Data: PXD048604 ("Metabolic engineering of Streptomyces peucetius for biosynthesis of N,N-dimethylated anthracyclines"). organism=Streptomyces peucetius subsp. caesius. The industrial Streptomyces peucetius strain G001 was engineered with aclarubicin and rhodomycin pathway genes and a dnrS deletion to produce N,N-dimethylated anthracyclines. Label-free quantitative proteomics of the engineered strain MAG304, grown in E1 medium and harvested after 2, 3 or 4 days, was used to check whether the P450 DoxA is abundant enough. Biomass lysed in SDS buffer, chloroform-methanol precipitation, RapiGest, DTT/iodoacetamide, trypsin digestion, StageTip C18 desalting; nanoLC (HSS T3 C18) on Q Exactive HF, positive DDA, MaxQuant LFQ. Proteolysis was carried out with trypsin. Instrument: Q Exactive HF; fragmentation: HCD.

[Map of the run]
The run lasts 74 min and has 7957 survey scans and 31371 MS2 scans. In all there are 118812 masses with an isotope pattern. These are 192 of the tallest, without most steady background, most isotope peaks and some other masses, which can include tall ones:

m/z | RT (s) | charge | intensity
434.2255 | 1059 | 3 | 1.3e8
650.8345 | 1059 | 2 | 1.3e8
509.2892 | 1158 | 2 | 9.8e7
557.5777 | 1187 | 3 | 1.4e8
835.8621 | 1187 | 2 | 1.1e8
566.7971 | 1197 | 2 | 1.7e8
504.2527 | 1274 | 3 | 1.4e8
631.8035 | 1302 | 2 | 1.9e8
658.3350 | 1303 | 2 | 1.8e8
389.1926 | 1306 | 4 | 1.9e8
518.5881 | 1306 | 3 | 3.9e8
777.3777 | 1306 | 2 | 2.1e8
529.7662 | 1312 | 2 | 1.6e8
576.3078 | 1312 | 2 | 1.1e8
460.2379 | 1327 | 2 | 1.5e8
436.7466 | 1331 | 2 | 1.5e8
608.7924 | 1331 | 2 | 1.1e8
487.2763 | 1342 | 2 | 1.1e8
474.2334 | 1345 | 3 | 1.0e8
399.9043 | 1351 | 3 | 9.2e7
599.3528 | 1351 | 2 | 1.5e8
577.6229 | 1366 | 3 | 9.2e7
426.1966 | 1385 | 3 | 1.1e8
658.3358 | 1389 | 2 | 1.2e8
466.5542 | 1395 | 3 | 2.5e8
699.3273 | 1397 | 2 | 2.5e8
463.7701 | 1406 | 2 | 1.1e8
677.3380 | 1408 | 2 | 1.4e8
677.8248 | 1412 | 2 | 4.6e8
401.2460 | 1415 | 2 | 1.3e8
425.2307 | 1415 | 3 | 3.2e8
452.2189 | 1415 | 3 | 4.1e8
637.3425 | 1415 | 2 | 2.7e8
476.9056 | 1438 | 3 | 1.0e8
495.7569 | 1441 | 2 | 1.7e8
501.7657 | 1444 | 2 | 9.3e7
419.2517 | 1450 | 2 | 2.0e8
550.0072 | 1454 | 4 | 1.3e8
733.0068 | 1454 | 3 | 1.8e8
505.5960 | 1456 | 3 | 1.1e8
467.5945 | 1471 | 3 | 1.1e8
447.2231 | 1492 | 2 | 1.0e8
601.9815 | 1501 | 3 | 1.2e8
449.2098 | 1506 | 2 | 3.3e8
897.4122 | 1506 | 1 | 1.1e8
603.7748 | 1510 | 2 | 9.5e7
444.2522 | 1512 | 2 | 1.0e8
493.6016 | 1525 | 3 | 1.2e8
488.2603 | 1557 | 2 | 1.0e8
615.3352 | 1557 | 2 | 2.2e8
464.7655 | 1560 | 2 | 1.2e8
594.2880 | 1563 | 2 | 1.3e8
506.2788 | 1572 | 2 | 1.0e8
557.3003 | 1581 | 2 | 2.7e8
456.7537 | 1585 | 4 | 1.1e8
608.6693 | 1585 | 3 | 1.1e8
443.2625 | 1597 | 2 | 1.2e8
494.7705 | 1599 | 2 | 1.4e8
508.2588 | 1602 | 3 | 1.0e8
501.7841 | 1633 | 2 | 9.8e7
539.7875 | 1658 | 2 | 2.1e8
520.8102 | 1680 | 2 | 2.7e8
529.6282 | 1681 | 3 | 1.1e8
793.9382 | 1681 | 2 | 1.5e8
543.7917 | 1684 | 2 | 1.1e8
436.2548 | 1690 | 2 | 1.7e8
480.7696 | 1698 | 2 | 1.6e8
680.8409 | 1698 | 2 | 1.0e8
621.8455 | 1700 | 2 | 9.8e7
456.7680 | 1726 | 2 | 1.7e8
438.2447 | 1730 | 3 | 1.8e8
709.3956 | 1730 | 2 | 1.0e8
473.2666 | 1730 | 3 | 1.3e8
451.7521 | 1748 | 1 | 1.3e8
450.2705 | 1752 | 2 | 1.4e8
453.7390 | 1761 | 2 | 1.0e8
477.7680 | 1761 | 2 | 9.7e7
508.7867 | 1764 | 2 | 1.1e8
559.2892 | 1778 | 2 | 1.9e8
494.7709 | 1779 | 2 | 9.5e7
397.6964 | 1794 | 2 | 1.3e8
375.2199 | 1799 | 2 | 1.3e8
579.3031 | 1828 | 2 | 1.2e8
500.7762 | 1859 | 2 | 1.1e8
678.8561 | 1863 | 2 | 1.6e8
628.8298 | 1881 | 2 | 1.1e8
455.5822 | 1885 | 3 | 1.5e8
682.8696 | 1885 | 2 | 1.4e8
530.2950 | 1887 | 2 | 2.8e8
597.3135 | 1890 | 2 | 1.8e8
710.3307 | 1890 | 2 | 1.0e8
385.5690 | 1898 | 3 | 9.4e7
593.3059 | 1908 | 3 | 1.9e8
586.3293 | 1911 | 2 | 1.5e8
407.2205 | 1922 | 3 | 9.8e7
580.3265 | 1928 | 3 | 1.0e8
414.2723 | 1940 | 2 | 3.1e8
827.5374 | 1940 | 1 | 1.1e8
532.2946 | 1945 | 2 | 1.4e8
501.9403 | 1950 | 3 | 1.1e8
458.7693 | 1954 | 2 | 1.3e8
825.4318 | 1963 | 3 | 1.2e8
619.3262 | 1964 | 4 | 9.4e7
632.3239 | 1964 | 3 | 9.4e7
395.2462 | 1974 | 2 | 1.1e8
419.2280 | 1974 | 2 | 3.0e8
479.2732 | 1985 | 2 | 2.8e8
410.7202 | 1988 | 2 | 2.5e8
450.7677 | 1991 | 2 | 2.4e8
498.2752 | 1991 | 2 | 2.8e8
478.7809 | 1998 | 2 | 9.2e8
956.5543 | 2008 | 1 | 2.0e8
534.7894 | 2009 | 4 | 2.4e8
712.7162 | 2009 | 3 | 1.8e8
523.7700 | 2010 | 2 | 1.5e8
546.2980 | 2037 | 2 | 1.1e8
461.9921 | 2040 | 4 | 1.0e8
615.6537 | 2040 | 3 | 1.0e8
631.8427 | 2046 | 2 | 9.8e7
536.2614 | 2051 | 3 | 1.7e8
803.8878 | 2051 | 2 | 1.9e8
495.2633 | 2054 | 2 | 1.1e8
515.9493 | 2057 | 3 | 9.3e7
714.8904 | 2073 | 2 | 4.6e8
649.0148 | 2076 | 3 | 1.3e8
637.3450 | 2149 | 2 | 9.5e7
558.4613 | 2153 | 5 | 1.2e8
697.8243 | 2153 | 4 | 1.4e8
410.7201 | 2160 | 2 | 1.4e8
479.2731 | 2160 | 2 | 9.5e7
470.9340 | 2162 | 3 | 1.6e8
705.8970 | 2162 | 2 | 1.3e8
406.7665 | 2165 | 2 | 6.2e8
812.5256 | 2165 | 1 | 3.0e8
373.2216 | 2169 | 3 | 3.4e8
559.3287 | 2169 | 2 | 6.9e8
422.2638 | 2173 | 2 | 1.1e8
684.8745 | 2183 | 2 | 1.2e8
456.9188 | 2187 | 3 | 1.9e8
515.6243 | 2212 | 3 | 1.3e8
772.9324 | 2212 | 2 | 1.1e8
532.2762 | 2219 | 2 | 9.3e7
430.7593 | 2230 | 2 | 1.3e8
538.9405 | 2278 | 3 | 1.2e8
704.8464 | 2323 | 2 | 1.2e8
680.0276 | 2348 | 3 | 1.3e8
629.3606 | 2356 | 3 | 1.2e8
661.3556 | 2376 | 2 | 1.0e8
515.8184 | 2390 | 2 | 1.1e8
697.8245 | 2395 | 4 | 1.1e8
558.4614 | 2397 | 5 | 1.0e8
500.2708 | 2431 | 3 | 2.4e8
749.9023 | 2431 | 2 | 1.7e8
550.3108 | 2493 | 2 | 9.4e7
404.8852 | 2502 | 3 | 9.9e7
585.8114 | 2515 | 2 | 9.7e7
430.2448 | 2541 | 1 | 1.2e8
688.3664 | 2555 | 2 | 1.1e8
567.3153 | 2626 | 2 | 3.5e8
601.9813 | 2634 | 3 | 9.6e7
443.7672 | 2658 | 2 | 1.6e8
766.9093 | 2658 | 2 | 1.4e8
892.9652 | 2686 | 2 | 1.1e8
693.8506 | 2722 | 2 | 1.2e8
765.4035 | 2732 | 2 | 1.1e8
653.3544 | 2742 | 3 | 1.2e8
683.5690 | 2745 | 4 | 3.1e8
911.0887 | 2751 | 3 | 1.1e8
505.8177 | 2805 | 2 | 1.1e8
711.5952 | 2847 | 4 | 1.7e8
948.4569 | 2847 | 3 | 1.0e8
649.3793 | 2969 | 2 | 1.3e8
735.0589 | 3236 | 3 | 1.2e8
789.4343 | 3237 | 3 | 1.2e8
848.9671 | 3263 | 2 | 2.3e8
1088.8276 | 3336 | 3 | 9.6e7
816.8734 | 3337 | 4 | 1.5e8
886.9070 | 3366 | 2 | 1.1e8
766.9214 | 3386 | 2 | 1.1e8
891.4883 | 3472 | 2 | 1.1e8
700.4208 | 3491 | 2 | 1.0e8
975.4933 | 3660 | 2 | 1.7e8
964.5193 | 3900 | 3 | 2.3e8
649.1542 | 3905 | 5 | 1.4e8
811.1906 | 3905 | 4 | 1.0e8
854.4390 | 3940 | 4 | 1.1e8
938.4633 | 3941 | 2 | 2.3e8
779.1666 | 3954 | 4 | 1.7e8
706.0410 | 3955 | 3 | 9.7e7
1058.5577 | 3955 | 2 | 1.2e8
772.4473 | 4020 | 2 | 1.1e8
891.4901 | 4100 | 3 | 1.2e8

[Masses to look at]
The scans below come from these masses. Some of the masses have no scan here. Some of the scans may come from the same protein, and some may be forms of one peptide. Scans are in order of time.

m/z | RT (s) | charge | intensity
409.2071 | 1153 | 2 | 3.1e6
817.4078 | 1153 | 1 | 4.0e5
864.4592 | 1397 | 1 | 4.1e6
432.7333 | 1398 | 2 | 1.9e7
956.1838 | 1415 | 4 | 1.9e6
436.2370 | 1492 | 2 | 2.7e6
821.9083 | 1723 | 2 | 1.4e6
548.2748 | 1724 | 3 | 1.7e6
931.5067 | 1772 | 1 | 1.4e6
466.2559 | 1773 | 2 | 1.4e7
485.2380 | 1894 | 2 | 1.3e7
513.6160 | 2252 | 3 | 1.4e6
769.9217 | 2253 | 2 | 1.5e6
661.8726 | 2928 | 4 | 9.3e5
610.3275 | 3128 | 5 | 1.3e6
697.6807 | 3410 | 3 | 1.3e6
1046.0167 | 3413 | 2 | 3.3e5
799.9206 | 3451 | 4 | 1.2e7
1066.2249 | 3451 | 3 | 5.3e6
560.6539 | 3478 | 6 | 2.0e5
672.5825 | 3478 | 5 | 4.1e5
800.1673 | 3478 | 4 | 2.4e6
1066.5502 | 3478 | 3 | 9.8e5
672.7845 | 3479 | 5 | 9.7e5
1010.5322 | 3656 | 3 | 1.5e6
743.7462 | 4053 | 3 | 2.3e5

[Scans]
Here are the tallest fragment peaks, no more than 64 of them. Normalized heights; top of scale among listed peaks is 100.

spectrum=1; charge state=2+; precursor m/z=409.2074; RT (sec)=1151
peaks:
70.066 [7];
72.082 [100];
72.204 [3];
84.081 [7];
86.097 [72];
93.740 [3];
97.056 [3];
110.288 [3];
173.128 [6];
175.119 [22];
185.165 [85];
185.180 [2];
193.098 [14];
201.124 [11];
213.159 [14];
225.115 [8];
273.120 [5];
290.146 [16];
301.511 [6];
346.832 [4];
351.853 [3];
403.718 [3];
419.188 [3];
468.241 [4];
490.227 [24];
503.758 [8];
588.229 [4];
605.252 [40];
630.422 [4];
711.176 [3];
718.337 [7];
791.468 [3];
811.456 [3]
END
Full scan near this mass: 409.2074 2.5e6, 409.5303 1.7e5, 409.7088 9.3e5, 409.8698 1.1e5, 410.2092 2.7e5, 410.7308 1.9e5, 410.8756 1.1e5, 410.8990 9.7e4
Putative IDs:
  VLDAEDR (prob. 0.99)
From: VOC family protein (OGH68_13965, A0ABY6I6L4)
Annotation:
y1 +R 175.119
y2 +D 290.146
y3 +E 419.188
y4 +A 490.227
y5 +D 605.252
y6 +L 718.337
b2 +VL 213.159
y2-NH3 273.120
y5-NH3 588.229
a2 185.165
immonium V 72.082
immonium L/I 86.097

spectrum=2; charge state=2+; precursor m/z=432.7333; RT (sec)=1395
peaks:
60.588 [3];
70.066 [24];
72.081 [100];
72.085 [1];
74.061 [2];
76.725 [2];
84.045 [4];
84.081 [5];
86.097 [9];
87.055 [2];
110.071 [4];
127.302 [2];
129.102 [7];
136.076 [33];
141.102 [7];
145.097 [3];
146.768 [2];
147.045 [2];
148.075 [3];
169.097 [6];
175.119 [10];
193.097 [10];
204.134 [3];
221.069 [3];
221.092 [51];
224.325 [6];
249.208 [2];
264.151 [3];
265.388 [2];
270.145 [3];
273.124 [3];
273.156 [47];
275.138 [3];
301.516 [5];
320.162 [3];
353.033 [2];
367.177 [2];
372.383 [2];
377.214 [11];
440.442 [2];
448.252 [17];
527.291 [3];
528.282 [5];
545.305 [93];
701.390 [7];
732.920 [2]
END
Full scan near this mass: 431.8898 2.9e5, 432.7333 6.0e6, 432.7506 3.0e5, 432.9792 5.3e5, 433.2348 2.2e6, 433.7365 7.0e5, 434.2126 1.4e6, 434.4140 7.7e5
Putative IDs:
  YGVPATTR (prob. 0.99)
Annotation:
y1 +R 175.119
y3 +TT 377.214
y4 +A 448.252
y5 +P 545.305
y5++ 273.156
y7 +GV 701.390
b2 +YG 221.092
b3 +V 320.162
y5-H2O 527.291
y5-NH3 528.282
y5-H2O++ 264.151
a2 193.097
int PA-CO 141.102
int PA 169.097
int PAT 270.145
immonium P 70.066
immonium V 72.081
immonium T 74.061
immonium Y 136.076

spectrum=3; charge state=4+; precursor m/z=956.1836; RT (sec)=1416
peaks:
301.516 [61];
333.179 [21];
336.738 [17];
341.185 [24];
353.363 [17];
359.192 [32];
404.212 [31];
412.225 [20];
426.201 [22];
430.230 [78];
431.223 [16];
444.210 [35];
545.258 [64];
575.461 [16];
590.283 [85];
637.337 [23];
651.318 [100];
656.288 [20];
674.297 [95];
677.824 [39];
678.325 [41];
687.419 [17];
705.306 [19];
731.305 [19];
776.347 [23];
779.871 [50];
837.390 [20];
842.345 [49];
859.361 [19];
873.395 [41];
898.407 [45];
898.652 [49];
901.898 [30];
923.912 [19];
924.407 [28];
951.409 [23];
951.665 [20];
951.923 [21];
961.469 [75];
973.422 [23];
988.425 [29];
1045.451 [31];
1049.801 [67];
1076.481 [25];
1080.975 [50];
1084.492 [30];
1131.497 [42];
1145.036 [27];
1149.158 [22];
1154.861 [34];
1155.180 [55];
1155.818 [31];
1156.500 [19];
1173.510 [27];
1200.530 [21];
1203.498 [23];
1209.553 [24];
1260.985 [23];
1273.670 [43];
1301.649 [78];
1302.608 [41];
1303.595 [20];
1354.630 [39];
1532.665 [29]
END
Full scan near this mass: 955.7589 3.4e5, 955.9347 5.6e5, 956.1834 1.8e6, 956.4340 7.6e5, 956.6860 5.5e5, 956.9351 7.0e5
Putative IDs: unidentified

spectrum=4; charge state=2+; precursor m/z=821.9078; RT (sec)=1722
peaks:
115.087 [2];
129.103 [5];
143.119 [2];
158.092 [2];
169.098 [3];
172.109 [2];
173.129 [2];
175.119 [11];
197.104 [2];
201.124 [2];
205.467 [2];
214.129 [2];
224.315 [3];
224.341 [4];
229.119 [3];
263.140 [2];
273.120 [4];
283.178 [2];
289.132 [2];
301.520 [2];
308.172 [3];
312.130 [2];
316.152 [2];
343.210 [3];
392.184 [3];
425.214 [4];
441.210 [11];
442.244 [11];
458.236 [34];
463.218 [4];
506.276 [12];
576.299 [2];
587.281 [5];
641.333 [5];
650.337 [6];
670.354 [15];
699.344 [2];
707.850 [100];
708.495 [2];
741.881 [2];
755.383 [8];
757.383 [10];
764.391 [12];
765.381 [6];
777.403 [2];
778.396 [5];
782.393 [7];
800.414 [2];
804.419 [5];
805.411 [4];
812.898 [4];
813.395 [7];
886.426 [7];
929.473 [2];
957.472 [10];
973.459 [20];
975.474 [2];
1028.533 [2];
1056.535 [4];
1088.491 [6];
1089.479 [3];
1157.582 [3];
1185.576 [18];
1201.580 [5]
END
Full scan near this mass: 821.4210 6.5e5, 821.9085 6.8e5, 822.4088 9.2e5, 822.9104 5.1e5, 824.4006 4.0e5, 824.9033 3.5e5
Putative IDs:
  LDGRIDSEAVEPARD (prob. 0.99)
From: 1-deoxy-D-xylulose-5-phosphate synthase (dxs, A0ABY6ILQ8)
Annotation:
y4 458.236
y5 +E 587.281
y9 973.459
y10 +D 1088.491
y11 +I 1201.580
y13++ +GR 707.850
b2 +LD 229.119
b4 +GR 442.244
b6 +ID 670.354
b7 +S 757.383
b8 +E 886.426
b9 +A 957.472
b10 +V 1056.535
b11 +E 1185.576
b14++ +PAR 755.383
y2-NH3 273.120
y4-NH3 441.210
y13-NH3++ 699.344
b4-NH3 425.214
a2 201.124
a9 929.473
a10 1028.533
a11 1157.582
precursor-H2O++ 812.898
precursor-NH3++ 813.395
int PA 169.098
int GR 214.129
int IDS 316.152

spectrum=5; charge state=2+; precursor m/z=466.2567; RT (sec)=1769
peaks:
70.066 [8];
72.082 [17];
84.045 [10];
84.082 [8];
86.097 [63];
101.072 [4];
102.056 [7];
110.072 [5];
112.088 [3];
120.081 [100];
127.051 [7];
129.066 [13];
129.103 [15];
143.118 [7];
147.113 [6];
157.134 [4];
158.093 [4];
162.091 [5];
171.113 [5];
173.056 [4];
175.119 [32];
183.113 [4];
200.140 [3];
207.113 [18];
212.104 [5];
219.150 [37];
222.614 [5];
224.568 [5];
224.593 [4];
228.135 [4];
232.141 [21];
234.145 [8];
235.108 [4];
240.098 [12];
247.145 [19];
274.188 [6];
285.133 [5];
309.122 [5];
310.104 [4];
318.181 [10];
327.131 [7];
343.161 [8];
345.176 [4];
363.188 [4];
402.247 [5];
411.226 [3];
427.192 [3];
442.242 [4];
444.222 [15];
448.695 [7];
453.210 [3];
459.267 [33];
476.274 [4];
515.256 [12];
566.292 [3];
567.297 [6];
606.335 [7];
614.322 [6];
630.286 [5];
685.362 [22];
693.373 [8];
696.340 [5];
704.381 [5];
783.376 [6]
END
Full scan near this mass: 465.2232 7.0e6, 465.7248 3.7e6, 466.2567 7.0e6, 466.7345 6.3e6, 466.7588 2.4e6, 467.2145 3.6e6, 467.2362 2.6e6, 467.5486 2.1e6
Putative IDs:
  FVAVAPDGR (prob. 0.99)
Annotation:
y1 +R 175.119
y2 +G 232.141
y4 +PD 444.222
y4++ 222.614
y5 +A 515.256
y6 +V 614.322
y7 +A 685.362
b2 +FV 247.145
b3 +A 318.181
y1-NH3 158.093
y4-NH3 427.192
a2 219.150
int VA-CO 143.118
int VA 171.113
int DG 173.056
immonium P 70.066
immonium V 72.082
immonium R-NH3 112.088
immonium F 120.081

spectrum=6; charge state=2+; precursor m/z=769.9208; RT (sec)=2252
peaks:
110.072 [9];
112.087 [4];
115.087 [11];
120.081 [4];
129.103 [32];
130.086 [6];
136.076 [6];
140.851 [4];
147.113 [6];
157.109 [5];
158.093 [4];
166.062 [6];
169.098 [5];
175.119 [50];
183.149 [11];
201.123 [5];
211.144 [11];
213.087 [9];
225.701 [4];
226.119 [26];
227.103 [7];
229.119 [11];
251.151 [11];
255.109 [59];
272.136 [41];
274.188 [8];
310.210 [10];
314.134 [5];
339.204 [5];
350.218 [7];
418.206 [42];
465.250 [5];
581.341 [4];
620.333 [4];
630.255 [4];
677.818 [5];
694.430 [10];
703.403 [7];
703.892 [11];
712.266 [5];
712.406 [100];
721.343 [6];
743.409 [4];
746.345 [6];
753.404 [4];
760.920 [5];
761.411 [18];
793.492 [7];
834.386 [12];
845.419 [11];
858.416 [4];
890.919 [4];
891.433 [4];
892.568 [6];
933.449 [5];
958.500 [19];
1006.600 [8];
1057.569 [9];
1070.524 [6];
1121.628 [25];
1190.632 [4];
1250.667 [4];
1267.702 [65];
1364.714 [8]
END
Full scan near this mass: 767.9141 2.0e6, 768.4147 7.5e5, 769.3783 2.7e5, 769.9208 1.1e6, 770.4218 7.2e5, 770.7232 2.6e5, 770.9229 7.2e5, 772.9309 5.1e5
Putative IDs:
  DRPLVIVVNDNER (prob. 0.99)
From: 1-deoxy-D-xylulose-5-phosphate synthase (dxs, A0ABY6ILQ8)
Annotation:
y1 +R 175.119
y3 +NE 418.206
y6 +VND 746.345
y7 +V 845.419
y8 +I 958.500
y9 +V 1057.569
y11 +PL 1267.702
y12++ +R 712.406
b2 +DR 272.136
b5 +PLV 581.341
b6 +I 694.430
b7 +V 793.492
b8 +V 892.568
b9 +N 1006.600
b10 +D 1121.628
b12 +NE 1364.714
y1-H2O 157.109
y1-NH3 158.093
y5-NH3 630.255
y11-NH3 1250.667
y12-H2O++ 703.403
y12-NH3++ 703.892
b2-NH3 255.109
b4-NH3 465.250
b6-NH3++ 339.204
precursor-H2O++ 760.920
precursor-NH3++ 761.411
int PL-CO 183.149
int PL 211.144
int PLV 310.210
immonium R-NH3 112.087

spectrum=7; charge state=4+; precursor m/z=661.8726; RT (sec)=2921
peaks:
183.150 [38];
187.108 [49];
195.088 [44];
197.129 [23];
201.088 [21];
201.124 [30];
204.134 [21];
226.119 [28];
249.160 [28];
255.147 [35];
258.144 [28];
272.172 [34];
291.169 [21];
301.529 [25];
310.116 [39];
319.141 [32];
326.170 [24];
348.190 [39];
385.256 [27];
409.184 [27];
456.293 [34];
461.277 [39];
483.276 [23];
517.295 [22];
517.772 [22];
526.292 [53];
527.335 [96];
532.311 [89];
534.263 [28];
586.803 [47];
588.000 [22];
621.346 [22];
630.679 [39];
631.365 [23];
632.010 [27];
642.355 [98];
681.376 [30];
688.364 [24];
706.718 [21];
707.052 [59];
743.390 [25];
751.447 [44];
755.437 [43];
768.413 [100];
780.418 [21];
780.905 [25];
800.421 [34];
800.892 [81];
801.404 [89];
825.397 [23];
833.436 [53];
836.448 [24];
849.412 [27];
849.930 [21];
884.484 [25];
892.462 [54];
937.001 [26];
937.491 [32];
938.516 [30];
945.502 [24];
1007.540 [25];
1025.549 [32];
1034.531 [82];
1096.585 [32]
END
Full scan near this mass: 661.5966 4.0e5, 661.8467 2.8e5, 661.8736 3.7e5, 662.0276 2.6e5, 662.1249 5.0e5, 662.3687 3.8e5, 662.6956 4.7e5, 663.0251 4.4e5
Putative IDs:
  AVRLPVDRRPTGEEIAELDAALPR (prob. 0.90)
Annotation:
y2 +PR 272.172
y3 +L 385.256
y4 +A 456.293
y5 +A 527.335
y6 +D 642.355
y7 +L 755.437
y8 +E 884.484
y17+++ 632.010
b7 751.447
b13+++ 483.276
b14+++ +E 526.292
b17+++ +IAE 630.679
b19+++ +LD 706.718
y2-NH3 255.147
b14-NH3++ 780.418
b17-NH3++ 937.001
Apparently also in the isolation window: LRHETGMPIHIAEDPLDSVALGSGK, 4+, precursor 661.60. Ions: y2 204.134, y3 291.169, y4 348.190, y6 532.311, y9 833.436

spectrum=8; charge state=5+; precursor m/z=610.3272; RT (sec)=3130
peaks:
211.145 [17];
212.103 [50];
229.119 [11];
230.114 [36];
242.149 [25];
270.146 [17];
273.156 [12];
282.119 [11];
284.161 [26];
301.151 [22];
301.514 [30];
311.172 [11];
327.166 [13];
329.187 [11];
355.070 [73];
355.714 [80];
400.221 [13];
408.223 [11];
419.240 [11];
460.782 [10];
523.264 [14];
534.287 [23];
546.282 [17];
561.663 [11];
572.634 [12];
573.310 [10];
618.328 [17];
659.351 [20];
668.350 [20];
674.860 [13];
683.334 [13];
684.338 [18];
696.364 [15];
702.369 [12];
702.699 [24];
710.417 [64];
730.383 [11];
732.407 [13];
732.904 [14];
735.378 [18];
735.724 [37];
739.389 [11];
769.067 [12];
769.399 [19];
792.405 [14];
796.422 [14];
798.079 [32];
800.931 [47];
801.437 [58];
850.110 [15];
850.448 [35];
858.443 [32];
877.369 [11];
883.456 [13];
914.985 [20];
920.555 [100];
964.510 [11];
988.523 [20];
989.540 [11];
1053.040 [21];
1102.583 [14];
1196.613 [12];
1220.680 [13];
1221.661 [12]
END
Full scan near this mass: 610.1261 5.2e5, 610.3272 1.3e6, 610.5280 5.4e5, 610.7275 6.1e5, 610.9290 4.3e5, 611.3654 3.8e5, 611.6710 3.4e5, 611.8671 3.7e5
Putative IDs:
  ASAAVVGVSTVEFLDHKDGVVEYGTALRR selected as M+1 (prob. 0.99)
Annotation:
y11 1220.680
y12++ +D 668.350
y13++ +K 732.407
y14++ +H 800.931
y14+++ 534.287
y15++ +D 858.443
y15+++ 572.634
y16++ +L 914.985
y17++ +F 988.523
y17+++ 659.351
y18++ +E 1053.040
y18+++ 702.369
y19++ +V 1102.583
y19+++ 735.378
y20+++ +T 769.067
y21++ +S 1196.613
y21+++ 798.079
y23+++ +GV 850.110
b3 +ASA 230.114
b4 +A 301.151
b5 +V 400.221
b16++ 792.405
b3-H2O 212.103
a4 273.156
int AAV 242.149
y18+++ iso1 702.699
y13++ iso1 732.904
y20+++ iso1 769.399
y14++ iso1 801.437
y23+++ iso1 850.448

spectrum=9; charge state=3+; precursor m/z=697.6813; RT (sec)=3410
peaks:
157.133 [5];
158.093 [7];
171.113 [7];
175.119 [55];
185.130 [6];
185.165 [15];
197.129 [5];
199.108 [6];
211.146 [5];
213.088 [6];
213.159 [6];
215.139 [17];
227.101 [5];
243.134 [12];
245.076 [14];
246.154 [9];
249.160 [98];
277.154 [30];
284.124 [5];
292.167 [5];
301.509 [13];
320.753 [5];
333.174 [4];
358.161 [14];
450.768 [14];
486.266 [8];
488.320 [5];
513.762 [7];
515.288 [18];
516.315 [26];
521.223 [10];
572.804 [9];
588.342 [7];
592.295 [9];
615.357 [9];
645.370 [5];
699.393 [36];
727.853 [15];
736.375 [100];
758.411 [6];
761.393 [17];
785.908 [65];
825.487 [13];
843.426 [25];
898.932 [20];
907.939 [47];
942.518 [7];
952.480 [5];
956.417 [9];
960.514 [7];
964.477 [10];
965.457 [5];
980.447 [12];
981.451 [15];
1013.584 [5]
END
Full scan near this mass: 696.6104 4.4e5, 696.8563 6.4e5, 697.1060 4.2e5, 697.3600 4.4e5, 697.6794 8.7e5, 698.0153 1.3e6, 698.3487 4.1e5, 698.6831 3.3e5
Putative IDs:
  YLEDVPTEDEIRDVLER (prob. 0.99)
Annotation:
y1 +R 175.119
y4 +VLE 516.315
y7++ +IRD 450.768
y8++ +E 515.288
y9++ +D 572.804
y12++ +PTE 736.375
y13++ +V 785.908
y14++ +D 843.426
y15++ +E 907.939
y16++ +L 964.477
b2 +YL 277.154
b4 +ED 521.223
y1-NH3 158.093
y12-NH3++ 727.853
y15-H2O++ 898.932
a2 249.160
int PT-CO 171.113
int VL-CO 185.165
int VP 197.129
int PT 199.108
int VL 213.159
int LE-CO 215.139
int LE 243.134
int ED 245.076
int LED 358.161

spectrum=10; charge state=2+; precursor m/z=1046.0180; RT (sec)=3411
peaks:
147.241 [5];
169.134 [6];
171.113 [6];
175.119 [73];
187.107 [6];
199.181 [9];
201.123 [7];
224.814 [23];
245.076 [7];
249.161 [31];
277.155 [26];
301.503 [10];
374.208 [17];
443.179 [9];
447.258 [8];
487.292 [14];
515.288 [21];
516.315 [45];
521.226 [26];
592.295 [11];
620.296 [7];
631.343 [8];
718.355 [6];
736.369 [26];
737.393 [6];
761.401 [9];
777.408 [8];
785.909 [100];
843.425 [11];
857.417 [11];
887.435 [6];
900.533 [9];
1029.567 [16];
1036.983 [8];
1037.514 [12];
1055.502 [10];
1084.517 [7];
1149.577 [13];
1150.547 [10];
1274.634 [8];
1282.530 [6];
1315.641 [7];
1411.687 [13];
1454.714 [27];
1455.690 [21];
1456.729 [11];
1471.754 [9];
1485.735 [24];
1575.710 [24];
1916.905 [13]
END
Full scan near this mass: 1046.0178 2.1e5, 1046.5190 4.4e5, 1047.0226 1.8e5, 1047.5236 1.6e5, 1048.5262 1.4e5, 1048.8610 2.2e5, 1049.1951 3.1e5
Same neutral mass as scan 9, in a different charge state and at about the same time. Shared peaks include scan 9's b2, b4, y1, y4, y8++, y12++, y13++ and y14++.
Putative IDs:
  YLEDVPTEDEIRDVLER (prob. 0.99)
Annotation:
y1 +R 175.119
y4 +VLE 516.315
y5 +D 631.343
y7 +IR 900.533
y8 +E 1029.567
y8++ 515.288
y12 1471.754
y12++ 736.369
y13++ +V 785.909
y14++ +D 843.425
b2 +YL 277.155
b4 +ED 521.226
b5 +V 620.296
b13 1575.710
b16 +VLE 1916.905
y12-NH3 1454.714
y13-NH3++ 777.408
a2 249.161
a5 592.295
precursor-NH3++ 1037.514
int ED 245.076
int PTED 443.179

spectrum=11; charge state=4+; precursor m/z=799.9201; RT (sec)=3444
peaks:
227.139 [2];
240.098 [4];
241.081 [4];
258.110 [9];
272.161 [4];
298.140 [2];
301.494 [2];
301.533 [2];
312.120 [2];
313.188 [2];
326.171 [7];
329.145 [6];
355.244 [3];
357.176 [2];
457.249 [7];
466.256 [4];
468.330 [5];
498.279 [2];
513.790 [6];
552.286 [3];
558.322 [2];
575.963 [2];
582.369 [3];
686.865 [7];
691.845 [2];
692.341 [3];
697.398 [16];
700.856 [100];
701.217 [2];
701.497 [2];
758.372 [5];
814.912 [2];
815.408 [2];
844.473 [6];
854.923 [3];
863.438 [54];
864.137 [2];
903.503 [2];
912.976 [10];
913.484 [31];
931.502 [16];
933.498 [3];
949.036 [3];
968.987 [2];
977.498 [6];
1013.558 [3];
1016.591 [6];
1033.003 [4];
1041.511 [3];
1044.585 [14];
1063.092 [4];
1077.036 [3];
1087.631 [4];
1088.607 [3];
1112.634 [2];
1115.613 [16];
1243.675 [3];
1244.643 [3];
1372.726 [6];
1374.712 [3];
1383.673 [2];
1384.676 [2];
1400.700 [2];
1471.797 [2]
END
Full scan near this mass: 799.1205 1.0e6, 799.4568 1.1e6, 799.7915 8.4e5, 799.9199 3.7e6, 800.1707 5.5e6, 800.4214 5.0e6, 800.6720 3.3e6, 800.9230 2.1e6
Putative IDs:
  RVVLNDFSLAQEVPLDPAEAQAGFNPSRR (prob. 0.99)
Annotation:
y10++ 552.286
y13 +PAE 1400.700
y13++ 700.856
y14++ +D 758.372
y15++ +L 814.912
y16++ +P 863.438
y16+++ 575.963
y17++ +V 912.976
y18++ +E 977.498
y19++ +Q 1041.511
y20++ +A 1077.036
b3 +RVV 355.244
b4 +L 468.330
b5 +N 582.369
b6 +D 697.398
b7 +F 844.473
b8 +S 931.502
b8++ 466.256
b9 +L 1044.585
b10 +A 1115.613
b10++ 558.322
b11 +Q 1243.675
b12 +E 1372.726
b12++ 686.865
b13 +V 1471.797
y4-NH3 498.279
y13-NH3 1383.673
y13-H2O++ 691.845
y13-NH3++ 692.341
y16-NH3++ 854.923
y18-NH3++ 968.987
y19-NH3++ 1033.003
b8-H2O 913.484
b8-H2O++ 457.249
b9-H2O++ 513.790
a8 903.503
a9 1016.591
a10 1087.631
int QE-H2O 240.098
int QE 258.110
int SLA 272.161
int PAE 298.140
int LAQ 313.188
int EVP 326.171
int AQE 329.145
int QEV 357.176
y15++ iso1 815.408
y13-NH3 iso1 1384.676

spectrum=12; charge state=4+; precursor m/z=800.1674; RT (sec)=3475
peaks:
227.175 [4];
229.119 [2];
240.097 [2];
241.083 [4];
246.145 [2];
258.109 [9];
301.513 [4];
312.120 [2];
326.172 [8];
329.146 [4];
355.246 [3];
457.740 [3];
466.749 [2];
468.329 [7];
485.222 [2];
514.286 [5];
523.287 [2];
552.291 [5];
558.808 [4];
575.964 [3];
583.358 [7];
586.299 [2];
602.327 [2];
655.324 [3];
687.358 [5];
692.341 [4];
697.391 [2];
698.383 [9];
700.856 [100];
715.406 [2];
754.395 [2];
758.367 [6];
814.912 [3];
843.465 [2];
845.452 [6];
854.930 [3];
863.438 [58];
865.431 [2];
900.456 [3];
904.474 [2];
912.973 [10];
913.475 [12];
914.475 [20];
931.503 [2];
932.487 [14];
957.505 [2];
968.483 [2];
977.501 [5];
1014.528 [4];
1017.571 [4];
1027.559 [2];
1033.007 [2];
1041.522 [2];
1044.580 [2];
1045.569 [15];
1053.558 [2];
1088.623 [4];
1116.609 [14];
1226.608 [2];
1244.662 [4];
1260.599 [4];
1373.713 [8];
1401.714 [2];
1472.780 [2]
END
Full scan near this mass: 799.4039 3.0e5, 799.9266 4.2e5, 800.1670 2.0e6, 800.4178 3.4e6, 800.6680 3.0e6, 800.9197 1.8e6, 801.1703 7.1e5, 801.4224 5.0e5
Compared with scan 11, the neutral mass is about 0.99 Da heavier. Recurring here: scan 11's y13++, y14++, y15++, y16++, y16+++, y17++, y18++ and y19++. Shifted by that mass, divided by the ion's charge: that scan's b5 to 583.358, b6 to 698.383, b7 to 845.452, b8 to 932.487, b8++ to 466.749.
Putative IDs:
  RVVLN(deam)DFSLAQEVPLDPAEAQAGFNPSRR (prob. 0.99)
Annotation:
y8 904.474
y10++ +AQ 552.291
y13++ +PAE 700.856
y14++ +D 758.367
y15++ +L 814.912
y16++ +P 863.438
y16+++ 575.964
y17++ +V 912.973
y18++ +E 977.501
y19++ +Q 1041.522
y28+++ 1014.528
b3 +RVV 355.246
b4 +L 468.329
b5 +N(deam) 583.358
b6 +D 698.383
b7 +F 845.452
b8 +S 932.487
b8++ 466.749
b9 +L 1045.569
b9++ 523.287
b10 +A 1116.609
b10++ 558.808
b11 +Q 1244.662
b12 +E 1373.713
b12++ 687.358
b13 +V 1472.780
y13-NH3++ 692.341
y16-NH3++ 854.930
y18-H2O++ 968.483
y19-NH3++ 1033.007
b8-H2O 914.475
b8-H2O++ 457.740
b9-H2O 1027.559
b9-H2O++ 514.286
a9 1017.571
int LN(deam) 229.119
int QE-H2O 240.097
int QE 258.109
int EVP 326.172
int AQE 329.146
y17++ iso1 913.475

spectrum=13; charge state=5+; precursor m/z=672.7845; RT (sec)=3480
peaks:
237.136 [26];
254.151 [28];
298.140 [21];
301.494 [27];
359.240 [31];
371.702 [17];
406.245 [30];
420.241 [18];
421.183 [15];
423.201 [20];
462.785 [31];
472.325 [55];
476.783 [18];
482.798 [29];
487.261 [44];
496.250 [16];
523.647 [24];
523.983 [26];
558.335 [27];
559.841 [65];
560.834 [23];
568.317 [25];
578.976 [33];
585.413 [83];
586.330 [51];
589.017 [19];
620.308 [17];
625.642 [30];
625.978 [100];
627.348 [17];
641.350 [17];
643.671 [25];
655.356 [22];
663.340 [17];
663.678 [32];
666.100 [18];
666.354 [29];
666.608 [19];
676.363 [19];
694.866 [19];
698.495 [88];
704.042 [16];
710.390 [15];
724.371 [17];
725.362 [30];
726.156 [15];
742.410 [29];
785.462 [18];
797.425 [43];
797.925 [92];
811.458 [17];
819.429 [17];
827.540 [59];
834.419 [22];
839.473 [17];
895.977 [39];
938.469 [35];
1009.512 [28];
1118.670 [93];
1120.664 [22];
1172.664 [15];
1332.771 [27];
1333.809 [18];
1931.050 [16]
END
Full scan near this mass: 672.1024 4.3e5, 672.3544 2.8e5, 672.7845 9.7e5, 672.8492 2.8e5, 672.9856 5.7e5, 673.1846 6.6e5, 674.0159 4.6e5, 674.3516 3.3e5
Putative IDs:
  RDSKVPGVLYGHGIDPVHVTLPGHELLLALR selected as M+1 (prob. 0.99)
Annotation:
y3 +ALR 359.240
y4 +L 472.325
y5 +L 585.413
y6 +L 698.495
y7 +E 827.540
y8++ +H 482.798
y10 +PG 1118.670
y10++ 559.841
y14+++ 523.647
y16+++ +PV 589.017
b4 487.261
b5 +V 586.330
b8 +PGV 839.473
b8++ 420.241
b9++ +L 476.783
b11 +YG 1172.664
b12++ +H 655.356
b15++ +GID 797.925
b17++ +PV 895.977
b19+++ +HV 676.363
b5-H2O 568.317
b6-NH3 666.354
a5 558.335
int VH 237.136
int VPG 254.151
int PGHE 421.183
int HGID 423.201
y14+++ iso1 523.983

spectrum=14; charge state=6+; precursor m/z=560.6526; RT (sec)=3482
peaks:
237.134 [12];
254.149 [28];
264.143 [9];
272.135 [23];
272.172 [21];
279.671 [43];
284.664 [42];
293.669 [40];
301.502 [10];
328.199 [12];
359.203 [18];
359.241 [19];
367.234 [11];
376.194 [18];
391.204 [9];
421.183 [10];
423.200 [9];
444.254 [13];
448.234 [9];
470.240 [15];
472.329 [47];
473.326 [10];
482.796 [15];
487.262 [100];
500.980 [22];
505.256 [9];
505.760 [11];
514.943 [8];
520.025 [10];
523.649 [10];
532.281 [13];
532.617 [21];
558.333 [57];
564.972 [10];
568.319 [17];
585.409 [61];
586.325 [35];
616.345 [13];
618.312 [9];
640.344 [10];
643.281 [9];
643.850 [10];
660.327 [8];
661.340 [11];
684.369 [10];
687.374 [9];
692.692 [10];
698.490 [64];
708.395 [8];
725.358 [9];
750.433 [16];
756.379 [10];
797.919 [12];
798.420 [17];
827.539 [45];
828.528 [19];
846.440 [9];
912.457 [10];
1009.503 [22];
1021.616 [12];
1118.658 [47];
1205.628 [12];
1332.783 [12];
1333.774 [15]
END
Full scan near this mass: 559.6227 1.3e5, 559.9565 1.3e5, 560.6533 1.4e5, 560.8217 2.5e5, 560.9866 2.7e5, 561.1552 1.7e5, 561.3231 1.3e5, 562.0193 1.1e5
Putative IDs:
  RDSKVPGVLYGHGIDPVHVTLPGHELLLALR (prob. 0.99)
Annotation:
y3 +ALR 359.241
y4 +L 472.329
y5 +L 585.409
y6 +L 698.490
y7 +E 827.539
y8++ +H 482.796
y9 +G 1021.616
y10 +P 1118.658
y12 +TL 1332.783
y14+++ +HV 523.649
b2 +RD 272.135
b4 +SK 487.262
b5 +V 586.325
b5++ 293.669
b15++ 797.919
b15+++ 532.281
b16++ +P 846.440
b4-NH3 470.240
b5-H2O 568.319
b5-H2O++ 284.664
a5 558.333
int VH 237.134
int VPG 254.149
int PGVL 367.234
int PGHE 421.183
int HGID 423.200
b15+++ iso1 532.617
b15++ iso1 798.420

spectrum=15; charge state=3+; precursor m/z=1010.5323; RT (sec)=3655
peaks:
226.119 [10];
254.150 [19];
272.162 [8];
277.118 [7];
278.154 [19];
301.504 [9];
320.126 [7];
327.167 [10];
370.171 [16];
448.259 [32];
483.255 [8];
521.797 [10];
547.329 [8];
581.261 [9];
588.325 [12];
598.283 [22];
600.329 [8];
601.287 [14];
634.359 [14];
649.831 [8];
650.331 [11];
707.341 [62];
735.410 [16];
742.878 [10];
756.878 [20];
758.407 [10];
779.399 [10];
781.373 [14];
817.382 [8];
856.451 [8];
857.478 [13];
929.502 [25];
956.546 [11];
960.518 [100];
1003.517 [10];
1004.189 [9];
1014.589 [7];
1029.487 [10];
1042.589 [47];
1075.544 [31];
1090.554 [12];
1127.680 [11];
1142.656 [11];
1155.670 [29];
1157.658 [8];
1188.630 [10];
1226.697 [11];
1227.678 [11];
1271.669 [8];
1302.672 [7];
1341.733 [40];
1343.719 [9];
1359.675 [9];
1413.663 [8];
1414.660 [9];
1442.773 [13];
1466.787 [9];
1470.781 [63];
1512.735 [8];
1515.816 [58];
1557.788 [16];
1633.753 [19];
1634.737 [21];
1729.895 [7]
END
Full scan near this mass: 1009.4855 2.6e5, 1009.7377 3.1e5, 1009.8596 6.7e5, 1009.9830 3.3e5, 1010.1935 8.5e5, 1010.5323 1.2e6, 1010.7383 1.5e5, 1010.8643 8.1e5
Putative IDs: no confident match

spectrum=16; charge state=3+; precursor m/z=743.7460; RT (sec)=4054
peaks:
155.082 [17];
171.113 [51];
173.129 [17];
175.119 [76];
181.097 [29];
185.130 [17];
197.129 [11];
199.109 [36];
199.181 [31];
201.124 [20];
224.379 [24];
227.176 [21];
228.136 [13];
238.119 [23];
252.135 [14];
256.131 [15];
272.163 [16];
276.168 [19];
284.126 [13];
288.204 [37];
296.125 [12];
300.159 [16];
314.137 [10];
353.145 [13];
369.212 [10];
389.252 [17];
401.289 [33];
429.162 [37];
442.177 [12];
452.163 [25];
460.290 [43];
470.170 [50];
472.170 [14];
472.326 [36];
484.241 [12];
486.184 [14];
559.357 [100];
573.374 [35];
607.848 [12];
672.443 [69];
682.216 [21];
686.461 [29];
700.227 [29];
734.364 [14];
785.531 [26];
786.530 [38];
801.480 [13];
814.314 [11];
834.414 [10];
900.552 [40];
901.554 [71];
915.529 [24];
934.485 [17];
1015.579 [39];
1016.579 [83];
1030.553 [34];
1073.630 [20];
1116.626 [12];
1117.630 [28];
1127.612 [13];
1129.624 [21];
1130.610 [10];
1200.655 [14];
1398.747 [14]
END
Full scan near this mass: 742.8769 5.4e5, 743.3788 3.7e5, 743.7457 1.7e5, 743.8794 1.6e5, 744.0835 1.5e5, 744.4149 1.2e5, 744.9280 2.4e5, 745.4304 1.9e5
Putative IDs:
  LLTDALGFPTAVDNDLLALTR (prob. 0.99)
Annotation:
y1 +R 175.119
y2 +T 276.168
y3 +L 389.252
y4 +A 460.290
y5 +L 573.374
y6 +L 686.461
y7 +D 801.480
y8 +N 915.529
y9 +D 1030.553
y10 +V 1129.624
y11 +A 1200.655
b2 +LL 227.176
a2 199.181
int TAV 272.163
int DAL 300.159
int PTAV 369.212
int PTAVD 484.241

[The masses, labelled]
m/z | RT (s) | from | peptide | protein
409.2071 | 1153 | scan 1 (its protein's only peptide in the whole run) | VLDAEDR | VOC family protein (A0ABY6I6L4) (rests on one peptide)
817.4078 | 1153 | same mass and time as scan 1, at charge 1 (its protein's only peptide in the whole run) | VLDAEDR | VOC family protein (A0ABY6I6L4) (rests on one peptide)
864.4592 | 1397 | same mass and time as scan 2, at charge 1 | YGVPATTR | -
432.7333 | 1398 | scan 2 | YGVPATTR | -
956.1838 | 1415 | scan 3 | not assigned | -
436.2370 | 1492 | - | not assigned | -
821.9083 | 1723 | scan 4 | LDGRIDSEAVEPARD | dxs
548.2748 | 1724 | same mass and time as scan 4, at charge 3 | LDGRIDSEAVEPARD | dxs
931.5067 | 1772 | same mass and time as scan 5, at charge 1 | FVAVAPDGR | -
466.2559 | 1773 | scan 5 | FVAVAPDGR | -
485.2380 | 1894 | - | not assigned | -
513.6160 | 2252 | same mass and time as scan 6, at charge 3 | DRPLVIVVNDNER | dxs
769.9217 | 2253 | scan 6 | DRPLVIVVNDNER | dxs
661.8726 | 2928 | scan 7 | AVRLPVDRRPTGEEIAELDAALPR | -
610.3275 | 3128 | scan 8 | ASAAVVGVSTVEFLDHKDGVVEYGTALRR selected as M+1 | -
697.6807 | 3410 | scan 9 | YLEDVPTEDEIRDVLER | -
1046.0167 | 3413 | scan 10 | YLEDVPTEDEIRDVLER | -
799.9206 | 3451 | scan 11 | RVVLNDFSLAQEVPLDPAEAQAGFNPSRR | -
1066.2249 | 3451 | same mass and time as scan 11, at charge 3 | RVVLNDFSLAQEVPLDPAEAQAGFNPSRR | -
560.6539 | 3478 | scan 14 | RDSKVPGVLYGHGIDPVHVTLPGHELLLALR | -
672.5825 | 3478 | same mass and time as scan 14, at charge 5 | RDSKVPGVLYGHGIDPVHVTLPGHELLLALR | -
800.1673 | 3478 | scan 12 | RVVLN(deam)DFSLAQEVPLDPAEAQAGFNPSRR | -
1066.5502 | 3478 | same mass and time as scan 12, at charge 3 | RVVLN(deam)DFSLAQEVPLDPAEAQAGFNPSRR | -
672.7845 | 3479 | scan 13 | RDSKVPGVLYGHGIDPVHVTLPGHELLLALR selected as M+1 | -
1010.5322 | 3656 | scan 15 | not assigned | -
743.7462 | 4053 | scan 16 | LLTDALGFPTAVDNDLLALTR | -

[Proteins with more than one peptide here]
- Scans 4 and 6: 2 peptides of 1-deoxy-D-xylulose-5-phosphate synthase (dxs, A0ABY6ILQ8). These scans cover residues 162-174 and 621-635 of its 635 residues.